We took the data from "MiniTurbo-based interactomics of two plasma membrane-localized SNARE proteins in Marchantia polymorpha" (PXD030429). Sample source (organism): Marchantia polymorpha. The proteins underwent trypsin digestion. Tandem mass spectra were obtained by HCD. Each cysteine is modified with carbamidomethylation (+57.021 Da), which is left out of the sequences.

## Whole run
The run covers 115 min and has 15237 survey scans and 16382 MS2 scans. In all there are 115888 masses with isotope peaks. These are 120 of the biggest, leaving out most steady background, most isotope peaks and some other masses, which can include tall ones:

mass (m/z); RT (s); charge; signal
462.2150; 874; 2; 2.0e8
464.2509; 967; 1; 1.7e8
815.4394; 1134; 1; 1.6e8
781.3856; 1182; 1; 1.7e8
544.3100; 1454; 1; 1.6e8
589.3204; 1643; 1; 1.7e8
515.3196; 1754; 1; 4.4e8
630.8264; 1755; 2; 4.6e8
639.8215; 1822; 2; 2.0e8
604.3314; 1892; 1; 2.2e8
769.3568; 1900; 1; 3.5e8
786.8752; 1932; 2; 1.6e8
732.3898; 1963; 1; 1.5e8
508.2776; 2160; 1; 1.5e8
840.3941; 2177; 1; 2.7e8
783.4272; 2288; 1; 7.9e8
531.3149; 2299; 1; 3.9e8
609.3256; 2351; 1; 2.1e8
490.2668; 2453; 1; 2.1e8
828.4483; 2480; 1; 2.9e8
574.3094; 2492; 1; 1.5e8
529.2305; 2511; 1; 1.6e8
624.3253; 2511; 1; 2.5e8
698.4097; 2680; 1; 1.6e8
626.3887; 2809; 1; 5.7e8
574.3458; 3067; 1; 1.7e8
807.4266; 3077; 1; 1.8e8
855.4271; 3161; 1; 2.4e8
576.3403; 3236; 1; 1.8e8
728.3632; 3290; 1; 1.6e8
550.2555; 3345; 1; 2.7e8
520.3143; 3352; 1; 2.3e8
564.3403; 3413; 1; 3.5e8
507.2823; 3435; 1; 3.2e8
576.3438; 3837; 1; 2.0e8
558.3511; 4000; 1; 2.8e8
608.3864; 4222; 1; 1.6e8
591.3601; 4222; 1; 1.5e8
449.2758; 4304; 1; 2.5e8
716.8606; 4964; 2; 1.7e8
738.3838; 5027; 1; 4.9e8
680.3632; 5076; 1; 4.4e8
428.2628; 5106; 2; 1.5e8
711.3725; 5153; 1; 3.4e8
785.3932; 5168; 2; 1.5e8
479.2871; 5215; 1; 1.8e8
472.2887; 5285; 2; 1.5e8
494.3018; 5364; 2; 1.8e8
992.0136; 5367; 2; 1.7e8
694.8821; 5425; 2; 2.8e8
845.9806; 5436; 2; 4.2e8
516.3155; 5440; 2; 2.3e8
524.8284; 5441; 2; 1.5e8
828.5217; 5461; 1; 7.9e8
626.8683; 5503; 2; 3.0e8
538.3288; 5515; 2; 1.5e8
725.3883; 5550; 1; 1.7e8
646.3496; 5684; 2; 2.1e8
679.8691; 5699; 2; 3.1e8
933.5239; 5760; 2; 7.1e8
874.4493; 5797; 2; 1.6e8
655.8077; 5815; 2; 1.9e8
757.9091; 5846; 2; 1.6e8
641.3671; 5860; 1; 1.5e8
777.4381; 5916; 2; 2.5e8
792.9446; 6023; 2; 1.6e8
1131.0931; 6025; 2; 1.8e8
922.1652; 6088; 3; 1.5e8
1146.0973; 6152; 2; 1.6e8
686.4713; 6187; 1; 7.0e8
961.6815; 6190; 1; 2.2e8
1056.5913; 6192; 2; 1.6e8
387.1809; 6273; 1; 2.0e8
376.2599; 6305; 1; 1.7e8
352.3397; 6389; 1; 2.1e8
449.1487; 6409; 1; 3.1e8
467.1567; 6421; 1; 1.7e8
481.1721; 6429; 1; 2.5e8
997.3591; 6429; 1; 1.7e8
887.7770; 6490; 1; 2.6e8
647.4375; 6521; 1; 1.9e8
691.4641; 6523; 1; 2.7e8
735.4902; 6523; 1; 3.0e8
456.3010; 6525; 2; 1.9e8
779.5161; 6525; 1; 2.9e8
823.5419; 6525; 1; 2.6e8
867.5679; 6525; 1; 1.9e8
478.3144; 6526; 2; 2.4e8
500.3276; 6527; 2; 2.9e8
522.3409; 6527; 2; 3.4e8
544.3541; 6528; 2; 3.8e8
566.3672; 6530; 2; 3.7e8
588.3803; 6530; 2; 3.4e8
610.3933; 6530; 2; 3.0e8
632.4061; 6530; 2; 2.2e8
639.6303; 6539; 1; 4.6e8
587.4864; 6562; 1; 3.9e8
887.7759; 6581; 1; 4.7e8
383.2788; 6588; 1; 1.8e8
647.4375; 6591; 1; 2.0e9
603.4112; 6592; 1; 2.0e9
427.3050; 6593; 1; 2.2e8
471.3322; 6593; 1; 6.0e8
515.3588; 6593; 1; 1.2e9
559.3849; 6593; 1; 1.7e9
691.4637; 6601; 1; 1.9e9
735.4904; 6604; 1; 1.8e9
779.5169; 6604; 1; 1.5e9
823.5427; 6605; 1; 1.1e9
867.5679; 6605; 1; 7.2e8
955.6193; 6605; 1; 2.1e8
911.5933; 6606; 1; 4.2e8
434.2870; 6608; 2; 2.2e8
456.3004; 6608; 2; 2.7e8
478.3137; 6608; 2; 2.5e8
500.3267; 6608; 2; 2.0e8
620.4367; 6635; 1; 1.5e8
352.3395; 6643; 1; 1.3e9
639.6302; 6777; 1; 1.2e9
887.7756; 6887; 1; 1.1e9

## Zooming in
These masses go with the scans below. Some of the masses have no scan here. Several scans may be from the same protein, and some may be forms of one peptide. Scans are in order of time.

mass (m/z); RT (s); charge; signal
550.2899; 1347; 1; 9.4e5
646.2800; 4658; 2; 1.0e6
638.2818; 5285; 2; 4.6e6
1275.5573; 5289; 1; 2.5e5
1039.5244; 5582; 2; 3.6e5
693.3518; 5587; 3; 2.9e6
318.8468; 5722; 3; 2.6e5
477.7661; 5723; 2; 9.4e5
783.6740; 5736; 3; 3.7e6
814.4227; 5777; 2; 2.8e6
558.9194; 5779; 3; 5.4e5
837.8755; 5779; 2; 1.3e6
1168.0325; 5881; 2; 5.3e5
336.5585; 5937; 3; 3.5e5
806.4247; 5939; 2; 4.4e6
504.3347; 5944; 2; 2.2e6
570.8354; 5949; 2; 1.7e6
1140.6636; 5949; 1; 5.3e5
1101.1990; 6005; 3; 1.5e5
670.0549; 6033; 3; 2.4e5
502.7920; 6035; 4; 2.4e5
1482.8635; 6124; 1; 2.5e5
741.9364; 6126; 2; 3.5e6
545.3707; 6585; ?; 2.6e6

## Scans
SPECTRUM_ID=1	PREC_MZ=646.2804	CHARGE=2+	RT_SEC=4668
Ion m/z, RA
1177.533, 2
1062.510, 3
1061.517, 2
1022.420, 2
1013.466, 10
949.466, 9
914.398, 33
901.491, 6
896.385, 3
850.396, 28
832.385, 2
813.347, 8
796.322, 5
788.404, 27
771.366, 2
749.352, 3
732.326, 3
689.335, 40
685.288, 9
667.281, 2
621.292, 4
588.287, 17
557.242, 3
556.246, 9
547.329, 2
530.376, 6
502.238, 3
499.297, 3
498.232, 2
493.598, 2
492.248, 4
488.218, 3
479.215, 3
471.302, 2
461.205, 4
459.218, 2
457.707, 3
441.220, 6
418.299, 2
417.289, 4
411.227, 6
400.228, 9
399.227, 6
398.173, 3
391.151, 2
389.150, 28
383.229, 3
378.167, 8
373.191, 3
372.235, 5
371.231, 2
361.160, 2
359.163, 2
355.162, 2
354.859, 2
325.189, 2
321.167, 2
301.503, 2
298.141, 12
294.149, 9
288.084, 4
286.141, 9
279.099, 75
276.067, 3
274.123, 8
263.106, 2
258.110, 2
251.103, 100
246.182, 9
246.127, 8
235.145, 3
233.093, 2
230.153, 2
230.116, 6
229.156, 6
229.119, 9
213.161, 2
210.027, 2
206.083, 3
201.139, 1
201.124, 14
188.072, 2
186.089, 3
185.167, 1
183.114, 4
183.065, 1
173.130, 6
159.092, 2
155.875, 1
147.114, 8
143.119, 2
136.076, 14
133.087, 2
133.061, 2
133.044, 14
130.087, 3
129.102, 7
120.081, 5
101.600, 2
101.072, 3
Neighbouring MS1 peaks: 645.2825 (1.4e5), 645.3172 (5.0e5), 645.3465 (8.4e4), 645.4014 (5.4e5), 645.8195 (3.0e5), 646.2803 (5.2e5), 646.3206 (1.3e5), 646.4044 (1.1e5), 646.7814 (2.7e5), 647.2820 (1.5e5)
Peak identities:
y1 +K 147.114
y2 +M(ox) 294.149
y3 +F 441.220
y4 +D 556.246
y5 +E 685.288
y6 +Q 813.347
y7 +T 914.398
y7^2+ 457.707
y8 +V 1013.466
b2 +DY 279.099
b3 +V 378.167
b4 +T 479.215
y1-H2O 129.102
y1-NH3 130.087
y2-CH4SO 230.153
y4-CH4SO 492.248
y5-CH4SO 621.292
y5-H2O 667.281
y6-CH4SO 749.352
y6-NH3 796.322
y6-H2O^2+ 398.173
y7-CH4SO 850.396
y7-H2O 896.385
y8-CH4SO 949.466
y8-H2O^2+ 498.232
b4-H2O 461.205
a2 251.103
int(VT-CO) 173.130
int(VT-H2O) 183.114
int(VT) 201.124
int(TQ) 230.116
int(QE) 258.110
int(DF) 263.106
imm(Q) 101.072
imm(F) 120.081
imm(Y) 136.076
Suggested sequence: DYVTQEDFM(ox)K, probability 99%
From: AAA+ ATPase domain-containing protein (AXG93_2550s1050, A0A176VLC5)

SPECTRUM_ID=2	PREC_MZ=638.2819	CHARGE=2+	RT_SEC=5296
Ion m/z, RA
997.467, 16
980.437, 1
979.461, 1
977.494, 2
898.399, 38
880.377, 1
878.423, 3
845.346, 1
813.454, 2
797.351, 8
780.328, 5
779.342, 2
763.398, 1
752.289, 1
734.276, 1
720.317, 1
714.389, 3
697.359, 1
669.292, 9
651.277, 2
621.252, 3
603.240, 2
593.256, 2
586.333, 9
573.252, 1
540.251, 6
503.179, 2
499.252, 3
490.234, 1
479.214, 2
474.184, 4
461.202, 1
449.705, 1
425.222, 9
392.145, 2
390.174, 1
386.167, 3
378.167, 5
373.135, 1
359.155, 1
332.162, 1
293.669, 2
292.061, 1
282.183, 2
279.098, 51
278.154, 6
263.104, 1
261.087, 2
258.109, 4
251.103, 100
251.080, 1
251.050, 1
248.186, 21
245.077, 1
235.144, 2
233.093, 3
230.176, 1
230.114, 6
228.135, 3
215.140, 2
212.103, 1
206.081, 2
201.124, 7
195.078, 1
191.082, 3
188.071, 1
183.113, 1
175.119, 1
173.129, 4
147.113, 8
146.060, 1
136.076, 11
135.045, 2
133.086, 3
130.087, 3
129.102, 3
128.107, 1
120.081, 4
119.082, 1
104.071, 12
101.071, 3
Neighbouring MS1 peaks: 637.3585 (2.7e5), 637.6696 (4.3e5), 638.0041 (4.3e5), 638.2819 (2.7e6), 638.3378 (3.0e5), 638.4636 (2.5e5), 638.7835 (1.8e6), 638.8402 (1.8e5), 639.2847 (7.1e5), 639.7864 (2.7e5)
Relative to scan 1, this peptide measures about 16.00 Da lighter. Recurring here: that scan's b2, b3, b4 and y1. Moved by the same mass: that scan's y2 to 278.154, y3 to 425.222, y4 to 540.251, y5 to 669.292, y6 to 797.351.
Peak identities:
y1 +K 147.113
y2 +M 278.154
y3 +F 425.222
y4 +D 540.251
y5 +E 669.292
y6 +Q 797.351
y7 +T 898.399
y7^2+ 449.705
y8 +V 997.467
b2 +DY 279.098
b3 +V 378.167
b4 +T 479.214
y1-H2O 129.102
y1-NH3 130.087
y5-H2O 651.277
y6-H2O 779.342
y6-NH3 780.328
y6-H2O^2+ 390.174
y8-H2O 979.461
y8-NH3 980.437
y8-H2O^2+ 490.234
b2-H2O 261.087
b4-H2O 461.202
a2 251.103
int(VT-CO) 173.129
int(VT-H2O) 183.113
int(VT) 201.124
int(TQ-H2O) 212.103
int(TQ) 230.114
int(ED) 245.077
int(QE) 258.109
int(DF) 263.104
int(TQE) 359.155
int(QED) 373.135
int(EDF) 392.145
int(TQED) 474.184
imm(Q) 101.071
imm(F) 120.081
imm(Y) 136.076
Suggested sequence: DYVTQEDFMK, probability 99%
From: AAA+ ATPase domain-containing protein (AXG93_2550s1050, A0A176VLC5)

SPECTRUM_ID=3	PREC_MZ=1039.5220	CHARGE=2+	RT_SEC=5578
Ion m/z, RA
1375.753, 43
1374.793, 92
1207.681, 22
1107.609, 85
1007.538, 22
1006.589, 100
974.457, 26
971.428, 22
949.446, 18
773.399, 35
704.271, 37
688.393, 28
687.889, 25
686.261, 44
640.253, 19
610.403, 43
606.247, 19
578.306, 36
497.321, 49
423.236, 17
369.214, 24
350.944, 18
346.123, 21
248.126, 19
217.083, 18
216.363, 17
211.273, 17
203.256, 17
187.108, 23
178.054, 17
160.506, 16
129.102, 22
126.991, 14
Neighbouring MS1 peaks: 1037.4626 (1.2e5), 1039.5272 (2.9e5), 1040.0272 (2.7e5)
Peak identities:
y4 497.321
y5 +I 610.403
y10 1107.609
y13^2+ +PAV 687.889
b7 704.271
b10 +PAV 971.428
y1-H2O 129.102
b7-H2O 686.261
int(DET) 346.123
int(TPAV) 369.214
y13^2+ 13C 688.393
Suggested sequence: AASEDETPAVTPSPDIPRPK, probability 60%
From: 30S ribosomal protein S16, chloroplastic (AXG93_1175s1120, A0A176VP72), if the peptide is right

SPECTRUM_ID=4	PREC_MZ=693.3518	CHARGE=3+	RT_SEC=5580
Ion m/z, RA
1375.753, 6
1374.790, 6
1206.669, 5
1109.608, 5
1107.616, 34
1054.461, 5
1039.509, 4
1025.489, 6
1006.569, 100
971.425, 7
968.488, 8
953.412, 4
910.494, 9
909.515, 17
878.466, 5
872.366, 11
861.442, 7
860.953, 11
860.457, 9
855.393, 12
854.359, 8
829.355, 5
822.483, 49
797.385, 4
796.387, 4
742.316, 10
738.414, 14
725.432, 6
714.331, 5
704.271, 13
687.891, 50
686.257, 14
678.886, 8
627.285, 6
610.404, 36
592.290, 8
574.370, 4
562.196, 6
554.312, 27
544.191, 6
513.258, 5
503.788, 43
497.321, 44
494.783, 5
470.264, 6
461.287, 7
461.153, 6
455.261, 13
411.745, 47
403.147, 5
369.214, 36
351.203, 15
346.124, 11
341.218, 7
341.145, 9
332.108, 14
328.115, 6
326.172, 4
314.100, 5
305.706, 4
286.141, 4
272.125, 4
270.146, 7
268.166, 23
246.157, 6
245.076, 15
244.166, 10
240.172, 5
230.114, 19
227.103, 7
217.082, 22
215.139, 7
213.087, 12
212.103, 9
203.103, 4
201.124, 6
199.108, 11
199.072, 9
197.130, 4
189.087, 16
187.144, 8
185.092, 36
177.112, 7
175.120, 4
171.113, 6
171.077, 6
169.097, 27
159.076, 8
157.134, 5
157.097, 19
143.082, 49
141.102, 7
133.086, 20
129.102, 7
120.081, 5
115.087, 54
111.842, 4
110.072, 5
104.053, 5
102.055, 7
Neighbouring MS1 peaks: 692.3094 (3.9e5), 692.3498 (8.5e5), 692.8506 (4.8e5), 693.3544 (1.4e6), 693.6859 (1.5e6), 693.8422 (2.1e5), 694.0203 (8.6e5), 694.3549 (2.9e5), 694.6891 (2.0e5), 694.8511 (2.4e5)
Peak identities:
y2 +PK 244.166
y4 +PR 497.321
y5 +I 610.404
y5^2+ 305.706
y6 +D 725.432
y7 +P 822.483
y7^2+ 411.745
y8 +S 909.515
y8^2+ 455.261
y9 +P 1006.569
y9^2+ 503.788
y10 +T 1107.616
y10^2+ 554.312
y13^2+ +PAV 687.891
y14^2+ +T 738.414
y16^2+ +DE 860.457
y18^2+ +SE 968.488
b2 +AA 143.082
b3 +S 230.114
b7 704.271
b9 +PA 872.366
b10 +V 971.425
y1-H2O 129.102
y9-H2O^2+ 494.783
y13-H2O^2+ 678.886
b3-H2O 212.103
b4-H2O 341.145
b7-H2O 686.257
b9-H2O 854.359
b11-H2O 1054.461
a2 115.087
int(PA-CO) 141.102
int(PS-CO) 157.097
int(AS) 159.076
int(PA) 169.097
int(AV) 171.113
int(PS) 185.092
int(SE-CO) 189.087
int(SE-H2O) 199.072
int(TP) 199.108
int(VT) 201.124
int(PD) 213.087
int(SE) 217.082
int(ED) 245.076
int(PAV) 268.166
int(TPA) 270.146
int(TPS) 286.141
int(SED-H2O) 314.100
int(PDI) 326.172
int(DET-H2O) 328.115
int(SED) 332.108
int(DET) 346.124
int(TPAV) 369.214
int(ASED) 403.147
int(SEDE) 461.153
imm(E) 102.055
y16^2+ 13C 860.953
Suggested sequence: AASEDETPAVTPSPDIPRPK, probability 99%
From: 30S ribosomal protein S16, chloroplastic (AXG93_1175s1120, A0A176VP72)

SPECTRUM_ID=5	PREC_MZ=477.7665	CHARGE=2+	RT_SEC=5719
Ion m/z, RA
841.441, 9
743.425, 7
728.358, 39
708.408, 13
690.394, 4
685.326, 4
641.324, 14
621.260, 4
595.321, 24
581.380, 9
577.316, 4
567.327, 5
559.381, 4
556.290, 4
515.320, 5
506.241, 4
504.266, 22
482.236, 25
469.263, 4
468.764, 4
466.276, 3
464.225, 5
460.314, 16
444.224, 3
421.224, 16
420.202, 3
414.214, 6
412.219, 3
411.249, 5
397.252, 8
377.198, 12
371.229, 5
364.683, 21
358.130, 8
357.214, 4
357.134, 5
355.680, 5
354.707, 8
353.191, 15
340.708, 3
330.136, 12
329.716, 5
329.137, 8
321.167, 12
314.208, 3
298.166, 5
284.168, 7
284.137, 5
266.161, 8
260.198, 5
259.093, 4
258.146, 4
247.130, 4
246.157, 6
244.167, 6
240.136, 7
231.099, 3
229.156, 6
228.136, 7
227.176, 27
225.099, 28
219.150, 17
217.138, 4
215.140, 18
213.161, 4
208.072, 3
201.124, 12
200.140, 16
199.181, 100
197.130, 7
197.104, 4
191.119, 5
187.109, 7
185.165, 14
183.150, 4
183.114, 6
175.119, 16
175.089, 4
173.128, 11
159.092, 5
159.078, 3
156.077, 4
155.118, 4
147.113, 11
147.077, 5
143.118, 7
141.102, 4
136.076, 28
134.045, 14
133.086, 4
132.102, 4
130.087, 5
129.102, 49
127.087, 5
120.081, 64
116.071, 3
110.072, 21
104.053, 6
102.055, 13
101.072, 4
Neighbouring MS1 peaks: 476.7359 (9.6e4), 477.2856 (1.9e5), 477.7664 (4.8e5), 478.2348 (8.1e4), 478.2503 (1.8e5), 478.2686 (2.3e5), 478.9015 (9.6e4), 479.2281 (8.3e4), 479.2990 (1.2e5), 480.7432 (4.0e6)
Peak identities:
y1 +D 134.045
y2 +L 247.130
y4 +KE 504.266
y5 +H 641.324
y5^2+ 321.167
y6 +S 728.358
y6^2+ 364.683
y7 +L 841.441
y7^2+ 421.224
b2 +LL 227.176
b3 +S 314.208
b6 +HKE 708.408
b6^2+ 354.707
b7^2+ +L 411.249
y6-H2O^2+ 355.680
y7-H2O^2+ 412.219
b6-H2O 690.394
a2 199.181
p-H2O^2+ 468.764
int(SHK) 353.191
int(KEL) 371.229
int(LSHK) 466.276
int(SHKE) 482.236
imm(E) 102.055
imm(H) 110.072
p-H2O^2+ 13C 469.263
Suggested sequence: LLSHKELD, probability 98%
From: AAA+ ATPase domain-containing protein (AXG93_2550s1050, A0A176VLC5)

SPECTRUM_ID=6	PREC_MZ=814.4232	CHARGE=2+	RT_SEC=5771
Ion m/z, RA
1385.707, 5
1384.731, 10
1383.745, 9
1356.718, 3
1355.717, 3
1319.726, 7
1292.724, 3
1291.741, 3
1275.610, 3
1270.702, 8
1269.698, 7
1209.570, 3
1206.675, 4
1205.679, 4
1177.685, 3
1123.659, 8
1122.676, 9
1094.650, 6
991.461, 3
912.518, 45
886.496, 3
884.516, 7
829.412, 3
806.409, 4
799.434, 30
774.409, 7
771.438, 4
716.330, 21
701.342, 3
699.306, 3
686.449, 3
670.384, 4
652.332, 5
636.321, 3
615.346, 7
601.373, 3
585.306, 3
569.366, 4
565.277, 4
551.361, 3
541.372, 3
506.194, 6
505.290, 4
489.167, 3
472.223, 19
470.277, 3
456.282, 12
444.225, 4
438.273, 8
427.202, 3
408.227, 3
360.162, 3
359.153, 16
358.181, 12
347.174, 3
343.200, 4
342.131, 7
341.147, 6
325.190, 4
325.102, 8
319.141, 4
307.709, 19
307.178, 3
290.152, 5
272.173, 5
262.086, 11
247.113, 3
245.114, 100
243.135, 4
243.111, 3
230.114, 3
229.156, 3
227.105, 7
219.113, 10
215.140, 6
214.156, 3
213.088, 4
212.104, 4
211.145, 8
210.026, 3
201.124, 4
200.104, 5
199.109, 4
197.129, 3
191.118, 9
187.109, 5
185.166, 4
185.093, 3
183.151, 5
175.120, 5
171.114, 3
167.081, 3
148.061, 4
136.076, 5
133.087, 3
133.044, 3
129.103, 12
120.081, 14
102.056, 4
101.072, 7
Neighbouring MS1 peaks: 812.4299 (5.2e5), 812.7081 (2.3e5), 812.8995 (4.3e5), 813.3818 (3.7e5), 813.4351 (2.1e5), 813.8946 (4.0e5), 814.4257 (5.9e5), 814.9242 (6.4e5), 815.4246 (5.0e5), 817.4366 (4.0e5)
Peak identities:
y1 +E 148.061
y2 +P 245.114
y3 +N 359.153
y4 +M(ox) 506.194
y6 +PL 716.330
y7 +L 829.412
b4 470.277
b6 +SI 670.384
b7 +E 799.434
b8 +L 912.518
b9^2+ +P 505.290
b11 +LM(ox) 1269.698
b12 +N 1383.745
y2-H2O 227.105
y3-H2O 341.147
y3-NH3 342.131
y4-NH3 489.167
y6-CH4SO 652.332
y6-NH3 699.306
a7 771.438
int(PLM(ox)) 358.181
int(PLM(ox)N) 472.223
imm(E) 102.056
b11 13C 1270.702
Suggested sequence: ALRESIELPLM(ox)NPE, probability 99%
From: AAA+ ATPase domain-containing protein (AXG93_2550s1050, A0A176VLC5)

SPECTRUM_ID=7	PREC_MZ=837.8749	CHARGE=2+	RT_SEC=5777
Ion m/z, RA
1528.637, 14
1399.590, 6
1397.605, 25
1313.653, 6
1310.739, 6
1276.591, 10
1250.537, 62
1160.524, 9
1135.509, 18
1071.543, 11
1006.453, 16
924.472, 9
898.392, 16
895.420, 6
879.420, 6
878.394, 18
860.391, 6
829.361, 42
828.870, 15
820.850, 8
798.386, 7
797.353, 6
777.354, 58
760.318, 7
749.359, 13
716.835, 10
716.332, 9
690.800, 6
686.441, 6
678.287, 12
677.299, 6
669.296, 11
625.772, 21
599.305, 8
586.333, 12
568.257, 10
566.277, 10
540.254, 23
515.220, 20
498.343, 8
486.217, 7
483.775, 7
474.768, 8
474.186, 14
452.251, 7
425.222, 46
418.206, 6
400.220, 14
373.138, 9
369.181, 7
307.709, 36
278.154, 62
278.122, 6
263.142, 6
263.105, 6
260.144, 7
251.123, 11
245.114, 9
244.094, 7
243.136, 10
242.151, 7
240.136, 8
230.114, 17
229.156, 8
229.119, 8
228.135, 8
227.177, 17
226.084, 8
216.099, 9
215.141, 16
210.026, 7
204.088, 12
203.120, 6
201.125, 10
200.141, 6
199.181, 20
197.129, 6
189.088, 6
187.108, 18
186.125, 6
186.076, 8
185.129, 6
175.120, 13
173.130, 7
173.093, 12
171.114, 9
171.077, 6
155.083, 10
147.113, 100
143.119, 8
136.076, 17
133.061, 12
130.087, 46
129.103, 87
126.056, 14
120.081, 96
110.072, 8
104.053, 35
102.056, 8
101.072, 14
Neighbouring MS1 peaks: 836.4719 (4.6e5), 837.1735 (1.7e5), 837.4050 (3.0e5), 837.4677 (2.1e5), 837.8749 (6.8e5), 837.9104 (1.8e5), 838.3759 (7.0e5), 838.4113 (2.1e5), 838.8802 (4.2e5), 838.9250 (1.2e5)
Relative to scan 2, this peptide measures about 399.19 Da heavier. Shared peaks include that scan's y1, y2, y3, y4, y5, y6 and y7. Shifted by that mass: that scan's b2 to 678.287 (b5 here), b3 to 777.354 (b6 here), b4 to 878.394 (b7 here).
Peak identities:
y1 +K 147.113
y2 +M 278.154
y3 +F 425.222
y4 +D 540.254
y5 +E 669.296
y6 +Q 797.353
y7 +T 898.392
y9 +YV 1160.524
y11^2+ +RD 716.332
b2 +NE 244.094
b4 +RD 515.220
b5 +Y 678.287
b6 +V 777.354
b7 +T 878.394
b8 +Q 1006.453
b9 +E 1135.509
b9^2+ 568.257
b10 +D 1250.537
b10^2+ 625.772
b11 +F 1397.605
b12 +M 1528.637
y1-H2O 129.103
y1-NH3 130.087
y2-H2O 260.144
b2-H2O 226.084
b6-NH3 760.318
b7-H2O 860.391
b11-NH3^2+ 690.800
a2 216.099
a6 749.359
p-H2O^2+ 828.870
p-NH3^2+ 829.361
int(VT-CO) 173.130
int(VT) 201.125
int(TQ) 230.114
int(DF) 263.105
int(YV) 263.142
int(QED) 373.138
int(TQED) 474.186
imm(Q) 101.072
imm(E) 102.056
imm(M) 104.053
imm(F) 120.081
imm(Y) 136.076
y11^2+ 13C 716.835
Suggested sequence: NERDYVTQEDFMK, probability 99%
From: AAA+ ATPase domain-containing protein (AXG93_2550s1050, A0A176VLC5)

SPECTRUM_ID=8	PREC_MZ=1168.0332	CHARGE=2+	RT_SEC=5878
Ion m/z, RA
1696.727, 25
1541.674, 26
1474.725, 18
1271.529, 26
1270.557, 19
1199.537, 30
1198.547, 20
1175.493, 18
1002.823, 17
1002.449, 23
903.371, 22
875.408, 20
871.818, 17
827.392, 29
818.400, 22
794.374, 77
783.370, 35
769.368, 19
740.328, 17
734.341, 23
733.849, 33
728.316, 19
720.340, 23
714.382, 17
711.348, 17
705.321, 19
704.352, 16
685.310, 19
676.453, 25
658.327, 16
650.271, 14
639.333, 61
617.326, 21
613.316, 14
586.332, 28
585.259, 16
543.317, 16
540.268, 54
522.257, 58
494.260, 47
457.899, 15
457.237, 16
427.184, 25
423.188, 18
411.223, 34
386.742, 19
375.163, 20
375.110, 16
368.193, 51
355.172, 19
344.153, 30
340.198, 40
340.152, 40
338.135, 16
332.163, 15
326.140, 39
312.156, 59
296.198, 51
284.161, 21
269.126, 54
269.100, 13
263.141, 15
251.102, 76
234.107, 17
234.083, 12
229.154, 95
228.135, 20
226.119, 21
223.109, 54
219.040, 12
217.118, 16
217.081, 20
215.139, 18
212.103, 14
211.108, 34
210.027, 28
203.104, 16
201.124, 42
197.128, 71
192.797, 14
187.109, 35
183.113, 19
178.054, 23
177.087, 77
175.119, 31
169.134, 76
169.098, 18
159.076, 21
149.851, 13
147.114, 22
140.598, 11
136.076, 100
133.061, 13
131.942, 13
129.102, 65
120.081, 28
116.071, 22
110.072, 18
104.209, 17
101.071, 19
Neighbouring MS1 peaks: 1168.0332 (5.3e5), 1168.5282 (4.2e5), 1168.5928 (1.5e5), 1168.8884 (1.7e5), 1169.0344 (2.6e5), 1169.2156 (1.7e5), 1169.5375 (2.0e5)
Peak identities:
y2 +SA 177.087
y3 +Y 340.152
y4 +S 427.184
y8 794.374
y11 +HED 1175.493
y15 1696.727
b5 540.268
b6 +V 639.333
b13 1541.674
y2-H2O 159.076
y12-H2O 1270.557
y12-NH3 1271.529
b2-H2O 211.108
b3-H2O 326.140
b4-H2O 423.188
b5-H2O 522.257
b12-NH3^2+ 705.321
a2 201.124
int(PGN) 269.126
int(PVV) 296.198
int(VDP) 312.156
int(SYS) 338.135
int(PGNV) 368.193
int(VDPV) 411.223
imm(H) 110.072
imm(Y) 136.076
Suggested sequence: EVDPVVYNMLHEDPGNVSYSA, probability 90%
From: AAA+ ATPase domain-containing protein (AXG93_2550s1050, A0A176VLC5)

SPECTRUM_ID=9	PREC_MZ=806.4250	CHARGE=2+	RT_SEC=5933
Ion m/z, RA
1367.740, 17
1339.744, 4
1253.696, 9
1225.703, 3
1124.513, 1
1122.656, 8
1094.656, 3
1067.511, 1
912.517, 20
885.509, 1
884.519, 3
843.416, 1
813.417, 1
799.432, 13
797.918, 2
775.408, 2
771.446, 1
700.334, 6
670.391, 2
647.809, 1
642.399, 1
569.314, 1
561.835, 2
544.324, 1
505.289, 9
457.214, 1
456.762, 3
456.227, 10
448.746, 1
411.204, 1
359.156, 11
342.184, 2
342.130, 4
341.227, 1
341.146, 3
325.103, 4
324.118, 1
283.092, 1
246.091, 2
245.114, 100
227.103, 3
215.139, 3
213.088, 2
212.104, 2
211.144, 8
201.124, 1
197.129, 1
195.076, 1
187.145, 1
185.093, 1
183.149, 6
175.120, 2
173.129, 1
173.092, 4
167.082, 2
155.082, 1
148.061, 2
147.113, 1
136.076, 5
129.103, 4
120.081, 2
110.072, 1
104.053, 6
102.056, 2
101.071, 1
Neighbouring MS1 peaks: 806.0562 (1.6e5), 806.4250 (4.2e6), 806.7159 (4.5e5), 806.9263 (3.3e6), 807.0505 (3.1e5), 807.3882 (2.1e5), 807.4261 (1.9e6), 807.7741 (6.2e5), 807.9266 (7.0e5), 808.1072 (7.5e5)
Relative to scan 6, this peptide measures about 16.00 Da lighter. Recurring here: scan 6's b6, b7, b8, b9^2+, y1, y2 and y3. Shifted by that mass: that scan's b11 to 1253.696, b12 to 1367.740, y6 to 700.334, y7 to 813.417.
Peak identities:
y1 +E 148.061
y2 +P 245.114
y3 +N 359.156
y6 +PLM 700.334
y7 +L 813.417
b3 +ALR 341.227
b6 +ESI 670.391
b7 +E 799.432
b8 +L 912.517
b8^2+ 456.762
b9^2+ +P 505.289
b10 +L 1122.656
b10^2+ 561.835
b11 +M 1253.696
b12 +N 1367.740
y2-H2O 227.103
y3-H2O 341.146
y3-NH3 342.130
a6 642.399
a8 884.519
a10 1094.656
a11 1225.703
a12 1339.744
p-NH3^2+ 797.918
int(SI-CO) 173.129
int(LP-CO) 183.149
int(SI) 201.124
int(LP) 211.144
int(NP) 212.104
int(MN) 246.091
int(PLM) 342.184
int(PLMN) 456.227
imm(E) 102.056
imm(M) 104.053
Suggested sequence: ALRESIELPLMNPE, probability 99%
From: AAA+ ATPase domain-containing protein (AXG93_2550s1050, A0A176VLC5)

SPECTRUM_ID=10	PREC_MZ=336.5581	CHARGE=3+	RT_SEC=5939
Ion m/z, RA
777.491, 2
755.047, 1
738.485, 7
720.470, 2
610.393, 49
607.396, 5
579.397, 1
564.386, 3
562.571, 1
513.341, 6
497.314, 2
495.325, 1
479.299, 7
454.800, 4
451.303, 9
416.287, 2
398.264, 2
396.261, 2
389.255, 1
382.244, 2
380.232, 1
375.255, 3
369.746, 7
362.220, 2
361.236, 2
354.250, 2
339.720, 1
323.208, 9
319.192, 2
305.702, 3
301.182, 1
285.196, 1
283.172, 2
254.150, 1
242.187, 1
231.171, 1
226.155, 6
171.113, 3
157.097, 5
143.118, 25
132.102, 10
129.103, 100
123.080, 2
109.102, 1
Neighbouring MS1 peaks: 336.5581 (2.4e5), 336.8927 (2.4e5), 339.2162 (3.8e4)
Peak identities:
y1 +L 132.102
y2 +V 231.171
y4 +KG 416.287
y5 +P 513.341
y6 +P 610.393
y6^2+ 305.702
y7 +K 738.485
y7^2+ 369.746
y9^2+ +GI 454.800
b2 +VG 157.097
b5 +IKP 495.325
b7 +PK 720.470
b8 +G 777.491
b8^2+ 389.255
y7-NH3^2+ 361.236
a2 129.103
a3 242.187
int(GI-CO) 143.118
int(GI) 171.113
int(KP) 226.155
int(KPP) 323.208
int(PPKG) 380.232
int(PKGV) 382.244
int(GIKP) 396.261
int(KPPK) 451.303
int(PPKGV) 479.299
Suggested sequence: VGIKPPKGVL, probability 99%
From: AAA+ ATPase domain-containing protein (AXG93_2550s1050, A0A176VLC5)

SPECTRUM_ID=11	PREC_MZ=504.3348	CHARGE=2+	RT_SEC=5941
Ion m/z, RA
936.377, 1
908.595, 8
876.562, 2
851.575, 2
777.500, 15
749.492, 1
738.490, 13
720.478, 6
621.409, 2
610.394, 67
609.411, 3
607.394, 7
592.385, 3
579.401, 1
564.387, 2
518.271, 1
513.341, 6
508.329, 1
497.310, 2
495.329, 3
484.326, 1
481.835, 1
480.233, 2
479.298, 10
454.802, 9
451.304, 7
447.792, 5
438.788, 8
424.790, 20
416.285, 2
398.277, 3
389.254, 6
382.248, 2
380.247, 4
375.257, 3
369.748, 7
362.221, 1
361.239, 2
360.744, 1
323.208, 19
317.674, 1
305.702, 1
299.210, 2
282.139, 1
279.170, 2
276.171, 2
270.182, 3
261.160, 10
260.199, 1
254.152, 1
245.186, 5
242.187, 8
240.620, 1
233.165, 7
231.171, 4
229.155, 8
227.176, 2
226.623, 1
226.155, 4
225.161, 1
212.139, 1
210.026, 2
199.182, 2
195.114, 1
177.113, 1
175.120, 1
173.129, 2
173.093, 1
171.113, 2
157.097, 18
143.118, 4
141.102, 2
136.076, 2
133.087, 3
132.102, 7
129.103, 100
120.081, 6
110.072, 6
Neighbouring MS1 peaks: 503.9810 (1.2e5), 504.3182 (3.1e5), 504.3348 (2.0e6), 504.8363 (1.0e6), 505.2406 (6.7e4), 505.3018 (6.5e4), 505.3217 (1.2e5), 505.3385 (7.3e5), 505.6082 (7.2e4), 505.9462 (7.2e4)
The same neutral mass as scan 10, at another charge and at about the same time. The peaks in common include that scan's y2, y4, y5, y6, y6^2+, y7, y7^2+ and y9^2+.
Peak identities:
y1 +L 132.102
y2 +V 231.171
y4 +KG 416.285
y5 +P 513.341
y6 +P 610.394
y6^2+ 305.702
y7 +K 738.490
y7^2+ 369.748
y8 +I 851.575
y9 +G 908.595
y9^2+ 454.802
b2 +VG 157.097
b3 +I 270.182
b4 +K 398.277
b5 +P 495.329
b6 +P 592.385
b7 +K 720.478
b7^2+ 360.744
b8 +G 777.500
b8^2+ 389.254
b9 +V 876.562
b9^2+ 438.788
y7-NH3^2+ 361.239
b8-H2O^2+ 380.247
a2 129.103
a3 242.187
a6 564.387
int(GI-CO) 143.118
int(GI) 171.113
int(PP) 195.114
int(KP) 226.155
int(GIK) 299.210
int(KPP) 323.208
int(PKGV) 382.248
int(KPPK) 451.304
int(PPKGV) 479.298
Suggested sequence: VGIKPPKGVL, probability 99%
From: AAA+ ATPase domain-containing protein (AXG93_2550s1050, A0A176VLC5)

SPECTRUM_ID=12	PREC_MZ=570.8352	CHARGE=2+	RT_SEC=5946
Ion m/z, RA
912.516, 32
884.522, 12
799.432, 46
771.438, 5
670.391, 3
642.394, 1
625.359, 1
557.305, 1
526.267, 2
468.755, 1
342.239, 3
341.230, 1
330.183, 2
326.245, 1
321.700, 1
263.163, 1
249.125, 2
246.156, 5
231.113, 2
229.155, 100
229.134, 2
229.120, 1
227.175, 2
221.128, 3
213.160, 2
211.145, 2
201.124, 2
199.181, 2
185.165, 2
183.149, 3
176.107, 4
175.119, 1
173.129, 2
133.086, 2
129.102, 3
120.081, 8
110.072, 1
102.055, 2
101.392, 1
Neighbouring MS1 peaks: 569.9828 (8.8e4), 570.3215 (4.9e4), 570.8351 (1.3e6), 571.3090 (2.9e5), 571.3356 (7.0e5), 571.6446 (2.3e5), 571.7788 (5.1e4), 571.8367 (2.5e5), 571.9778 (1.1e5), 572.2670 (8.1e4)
Relative to scan 9, the neutral mass is about 471.18 Da lighter. Shared peaks include scan 9's b3, b6, b7 and b8. Shifted by that mass: scan 9's y6 to 229.155 (y2 here), y7 to 342.239 (y3 here).
Peak identities:
y2 +PL 229.155
y3 +L 342.239
b3 +ALR 341.230
b5 +ES 557.305
b6 +I 670.391
b7 +E 799.432
b8 +L 912.516
y2-H2O 211.145
a6 642.394
a7 771.438
a8 884.522
int(SI-CO) 173.129
int(SI) 201.124
imm(E) 102.055
Suggested sequence: ALRESIELPL, probability 99%
From: AAA+ ATPase domain-containing protein (AXG93_2550s1050, A0A176VLC5)

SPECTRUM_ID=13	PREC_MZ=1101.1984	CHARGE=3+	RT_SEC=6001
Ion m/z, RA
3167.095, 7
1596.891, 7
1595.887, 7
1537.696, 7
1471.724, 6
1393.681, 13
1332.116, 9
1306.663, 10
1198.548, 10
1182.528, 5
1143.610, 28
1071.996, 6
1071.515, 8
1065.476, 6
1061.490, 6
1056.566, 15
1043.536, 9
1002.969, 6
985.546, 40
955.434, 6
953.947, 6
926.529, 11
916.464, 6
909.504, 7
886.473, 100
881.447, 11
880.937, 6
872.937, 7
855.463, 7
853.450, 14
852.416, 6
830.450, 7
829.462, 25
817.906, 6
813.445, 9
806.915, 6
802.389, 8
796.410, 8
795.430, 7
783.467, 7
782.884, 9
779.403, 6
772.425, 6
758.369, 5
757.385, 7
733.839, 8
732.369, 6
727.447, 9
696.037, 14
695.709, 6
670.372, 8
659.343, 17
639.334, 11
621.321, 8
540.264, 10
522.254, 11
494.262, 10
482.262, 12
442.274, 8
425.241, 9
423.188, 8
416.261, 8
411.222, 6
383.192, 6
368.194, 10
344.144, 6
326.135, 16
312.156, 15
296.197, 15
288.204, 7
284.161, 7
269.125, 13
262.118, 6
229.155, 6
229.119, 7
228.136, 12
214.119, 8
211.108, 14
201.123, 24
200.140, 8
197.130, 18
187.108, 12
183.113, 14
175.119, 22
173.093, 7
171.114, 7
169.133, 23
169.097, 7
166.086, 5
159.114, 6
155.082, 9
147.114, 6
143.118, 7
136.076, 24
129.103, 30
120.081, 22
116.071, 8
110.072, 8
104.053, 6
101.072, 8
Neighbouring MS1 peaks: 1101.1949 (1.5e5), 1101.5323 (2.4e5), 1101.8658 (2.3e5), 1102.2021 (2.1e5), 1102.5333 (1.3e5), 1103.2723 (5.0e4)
Against scan 8, this peptide measures about 966.52 Da heavier. Shared peaks include scan 8's b5 and b6. Shifted by that mass: scan 8's y2 to 1143.610 (y11 here), y3 to 1306.663 (y12 here), y4 to 1393.681 (y13 here).
Peak identities:
y1 +R 175.119
y2 +I 288.204
y3 +Q 416.261
y5 +NE 659.343
y6 +L 772.425
y7 +G 829.462
y8 +G 886.473
y9 +V 985.546
y10 +A 1056.566
y11 +S 1143.610
y12 +Y 1306.663
y13 +S 1393.681
y17^2+ 880.937
y19^2+ +ED 1002.969
y20^2+ +H 1071.515
y24^2+ 1332.116
b2 +EV 229.119
b3 +D 344.144
b5 +PV 540.264
b6 +V 639.334
b7 +Y 802.389
b2-H2O 211.108
b3-H2O 326.135
b4-H2O 423.188
b5-H2O 522.254
b6-H2O 621.321
a2 201.123
int(AV-CO) 143.118
int(PG) 155.082
int(VS-CO) 159.114
int(VS-H2O) 169.097
int(PV-CO) 169.133
int(AV) 171.114
int(VS) 187.108
int(PV) 197.130
int(LN-CO) 200.140
int(NV) 214.119
int(LN) 228.136
int(PGN) 269.125
int(PVV) 296.197
int(VDP) 312.156
int(PGNV) 368.194
int(VDPV) 411.222
imm(Q) 101.072
imm(M) 104.053
imm(H) 110.072
imm(Y) 136.076
Suggested sequence: EVDPVVYNMLHEDPGNVSYSAVGGLNEQIR, probability 99%
From: AAA+ ATPase domain-containing protein (AXG93_2550s1050, A0A176VLC5)

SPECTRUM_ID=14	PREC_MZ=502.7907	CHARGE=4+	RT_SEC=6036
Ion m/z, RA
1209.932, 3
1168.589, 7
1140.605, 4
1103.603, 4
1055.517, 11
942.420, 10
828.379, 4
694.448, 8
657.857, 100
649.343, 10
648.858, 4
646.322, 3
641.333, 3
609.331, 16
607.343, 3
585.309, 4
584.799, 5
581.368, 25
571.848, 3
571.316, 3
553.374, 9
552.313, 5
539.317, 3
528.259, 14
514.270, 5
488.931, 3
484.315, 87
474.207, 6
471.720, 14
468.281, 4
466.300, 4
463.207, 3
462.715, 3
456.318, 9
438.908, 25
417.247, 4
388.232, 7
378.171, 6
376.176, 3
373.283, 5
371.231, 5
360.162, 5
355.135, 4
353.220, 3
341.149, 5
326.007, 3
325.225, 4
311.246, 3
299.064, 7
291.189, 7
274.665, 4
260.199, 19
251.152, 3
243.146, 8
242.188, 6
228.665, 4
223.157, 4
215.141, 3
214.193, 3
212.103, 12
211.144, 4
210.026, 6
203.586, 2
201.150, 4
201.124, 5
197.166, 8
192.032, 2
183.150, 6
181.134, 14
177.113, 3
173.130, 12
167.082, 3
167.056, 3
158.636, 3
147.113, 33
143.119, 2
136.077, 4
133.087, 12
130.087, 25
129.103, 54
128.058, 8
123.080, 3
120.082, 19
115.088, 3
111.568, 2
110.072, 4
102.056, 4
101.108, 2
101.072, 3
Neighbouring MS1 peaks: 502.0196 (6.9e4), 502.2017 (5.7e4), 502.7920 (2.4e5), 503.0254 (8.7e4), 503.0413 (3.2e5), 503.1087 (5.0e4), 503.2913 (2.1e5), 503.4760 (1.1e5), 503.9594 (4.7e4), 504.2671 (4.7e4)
Peak identities:
y1 +K 147.113
y2 +L 260.199
y3 +I 373.283
y9 1103.603
y9^2+ 552.313
y10^2+ +N 609.331
y11^2+ +P 657.857
y11^3+ 438.908
b2 +KI 242.188
b3 +E 371.231
b4 +I 484.315
b5 +P 581.368
b5^2+ 291.189
b6 +L 694.448
y1-H2O 129.103
y1-NH3 130.087
y11-H2O^2+ 648.858
y11-NH3^2+ 649.343
b3-H2O 353.220
b3-H2O^2+ 177.113
b4-H2O 466.300
a1 101.108
a2 214.193
a4 456.318
a5 553.374
int(IP-CO) 183.150
int(IP) 211.144
int(PN) 212.103
int(PNE) 341.149
imm(Q) 101.072
imm(E) 102.056
Suggested sequence: KIEIPLPNEQSRTEILK, probability 99%
From: AAA+ ATPase domain-containing protein (AXG93_2550s1050, A0A176VLC5)

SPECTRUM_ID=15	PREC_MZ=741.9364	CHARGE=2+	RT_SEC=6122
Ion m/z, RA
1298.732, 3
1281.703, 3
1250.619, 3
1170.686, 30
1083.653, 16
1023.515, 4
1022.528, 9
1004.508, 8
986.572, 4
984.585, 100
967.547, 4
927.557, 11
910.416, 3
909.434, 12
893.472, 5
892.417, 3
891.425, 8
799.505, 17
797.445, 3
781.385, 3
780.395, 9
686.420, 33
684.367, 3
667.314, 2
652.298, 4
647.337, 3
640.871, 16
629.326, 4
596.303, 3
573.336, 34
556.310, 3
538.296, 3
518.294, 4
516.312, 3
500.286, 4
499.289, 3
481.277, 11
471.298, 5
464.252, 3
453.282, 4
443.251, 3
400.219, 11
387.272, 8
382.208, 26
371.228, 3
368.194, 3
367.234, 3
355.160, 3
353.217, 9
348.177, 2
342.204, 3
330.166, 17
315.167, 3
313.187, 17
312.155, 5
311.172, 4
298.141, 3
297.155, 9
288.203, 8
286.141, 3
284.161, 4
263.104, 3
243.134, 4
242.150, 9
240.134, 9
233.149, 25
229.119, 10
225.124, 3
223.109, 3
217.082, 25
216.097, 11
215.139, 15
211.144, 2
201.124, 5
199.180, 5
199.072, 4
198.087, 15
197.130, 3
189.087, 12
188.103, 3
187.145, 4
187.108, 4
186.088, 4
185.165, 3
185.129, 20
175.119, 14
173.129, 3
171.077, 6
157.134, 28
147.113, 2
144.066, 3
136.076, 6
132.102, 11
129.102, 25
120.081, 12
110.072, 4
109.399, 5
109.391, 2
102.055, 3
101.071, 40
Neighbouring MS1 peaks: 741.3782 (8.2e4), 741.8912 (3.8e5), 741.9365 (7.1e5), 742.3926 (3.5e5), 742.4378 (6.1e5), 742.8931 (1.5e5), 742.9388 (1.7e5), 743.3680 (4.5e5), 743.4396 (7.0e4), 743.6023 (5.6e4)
Peak identities:
y1 +R 175.119
y2 +L 288.203
y3 +V 387.272
y4 +E 516.312
y5 +G 573.336
y6 +I 686.420
y7 +I 799.505
y8 +Q 927.557
y9 +G 984.585
y10 +V 1083.653
y11 +S 1170.686
b2 +AL 185.129
b3 +Q 313.187
b4 +S 400.219
b5 +V 499.289
b6 +G 556.310
b7 +Q 684.367
b8 +I 797.445
y12-H2O^2+ 640.871
b4-H2O 382.208
b5-H2O 481.277
b6-H2O 538.296
a2 157.134
int(GQ) 186.088
int(SV) 187.108
int(QS-CO) 188.103
int(QS-H2O) 198.087
int(EV-CO) 201.124
int(QS) 216.097
int(EV) 229.119
int(LQ) 242.150
int(GEV) 286.141
int(QSV-H2O) 297.155
int(QSV) 315.167
int(EVL) 342.204
imm(Q) 101.071
imm(E) 102.055
Suggested sequence: ALQSVGQIIGEVLR, probability 99%
From: AAA+ ATPase domain-containing protein (AXG93_2550s1050, A0A176VLC5)

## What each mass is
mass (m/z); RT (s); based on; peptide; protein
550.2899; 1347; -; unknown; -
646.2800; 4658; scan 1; DYVTQEDFM(ox)K; AAA+ ATPase domain-containing protein (A0A176VLC5)
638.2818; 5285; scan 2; DYVTQEDFMK; AAA+ ATPase domain-containing protein (A0A176VLC5)
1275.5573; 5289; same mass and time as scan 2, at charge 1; DYVTQEDFMK; AAA+ ATPase domain-containing protein (A0A176VLC5)
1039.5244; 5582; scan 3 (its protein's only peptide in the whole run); AASEDETPAVTPSPDIPRPK (uncertain); 30S ribosomal protein S16, chloroplastic (A0A176VP72), if the peptide is right (rests on one peptide)
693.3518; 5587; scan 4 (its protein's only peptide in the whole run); AASEDETPAVTPSPDIPRPK; 30S ribosomal protein S16, chloroplastic (A0A176VP72) (rests on one peptide)
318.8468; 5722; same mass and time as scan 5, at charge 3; LLSHKELD; AAA+ ATPase domain-containing protein (A0A176VLC5)
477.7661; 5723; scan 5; LLSHKELD; AAA+ ATPase domain-containing protein (A0A176VLC5)
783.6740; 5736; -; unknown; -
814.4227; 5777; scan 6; ALRESIELPLM(ox)NPE; AAA+ ATPase domain-containing protein (A0A176VLC5)
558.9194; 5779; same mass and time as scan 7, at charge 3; NERDYVTQEDFMK; AAA+ ATPase domain-containing protein (A0A176VLC5)
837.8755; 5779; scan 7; NERDYVTQEDFMK; AAA+ ATPase domain-containing protein (A0A176VLC5)
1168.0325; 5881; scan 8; EVDPVVYNMLHEDPGNVSYSA; AAA+ ATPase domain-containing protein (A0A176VLC5)
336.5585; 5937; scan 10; VGIKPPKGVL; AAA+ ATPase domain-containing protein (A0A176VLC5)
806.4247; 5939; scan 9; ALRESIELPLMNPE; AAA+ ATPase domain-containing protein (A0A176VLC5)
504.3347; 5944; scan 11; VGIKPPKGVL; AAA+ ATPase domain-containing protein (A0A176VLC5)
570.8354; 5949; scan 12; ALRESIELPL; AAA+ ATPase domain-containing protein (A0A176VLC5)
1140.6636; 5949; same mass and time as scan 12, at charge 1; ALRESIELPL; AAA+ ATPase domain-containing protein (A0A176VLC5)
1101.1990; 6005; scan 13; EVDPVVYNMLHEDPGNVSYSAVGGLNEQIR; AAA+ ATPase domain-containing protein (A0A176VLC5)
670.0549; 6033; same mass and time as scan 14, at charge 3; KIEIPLPNEQSRTEILK; AAA+ ATPase domain-containing protein (A0A176VLC5)
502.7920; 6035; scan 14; KIEIPLPNEQSRTEILK; AAA+ ATPase domain-containing protein (A0A176VLC5)
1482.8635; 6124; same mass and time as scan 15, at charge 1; ALQSVGQIIGEVLR; AAA+ ATPase domain-containing protein (A0A176VLC5)
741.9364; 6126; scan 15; ALQSVGQIIGEVLR; AAA+ ATPase domain-containing protein (A0A176VLC5)
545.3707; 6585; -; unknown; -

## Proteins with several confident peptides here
- Scans 1, 2, 5, 6, 7, 8, 9, 10, 11, 12, 13, 14 and 15: 10 peptides of AAA+ ATPase domain-containing protein (AXG93_2550s1050, A0A176VLC5). These scans cover residues 21-28, 103-116, 168-211, 216-225, 352-368 and 411-423 of its 447 residues.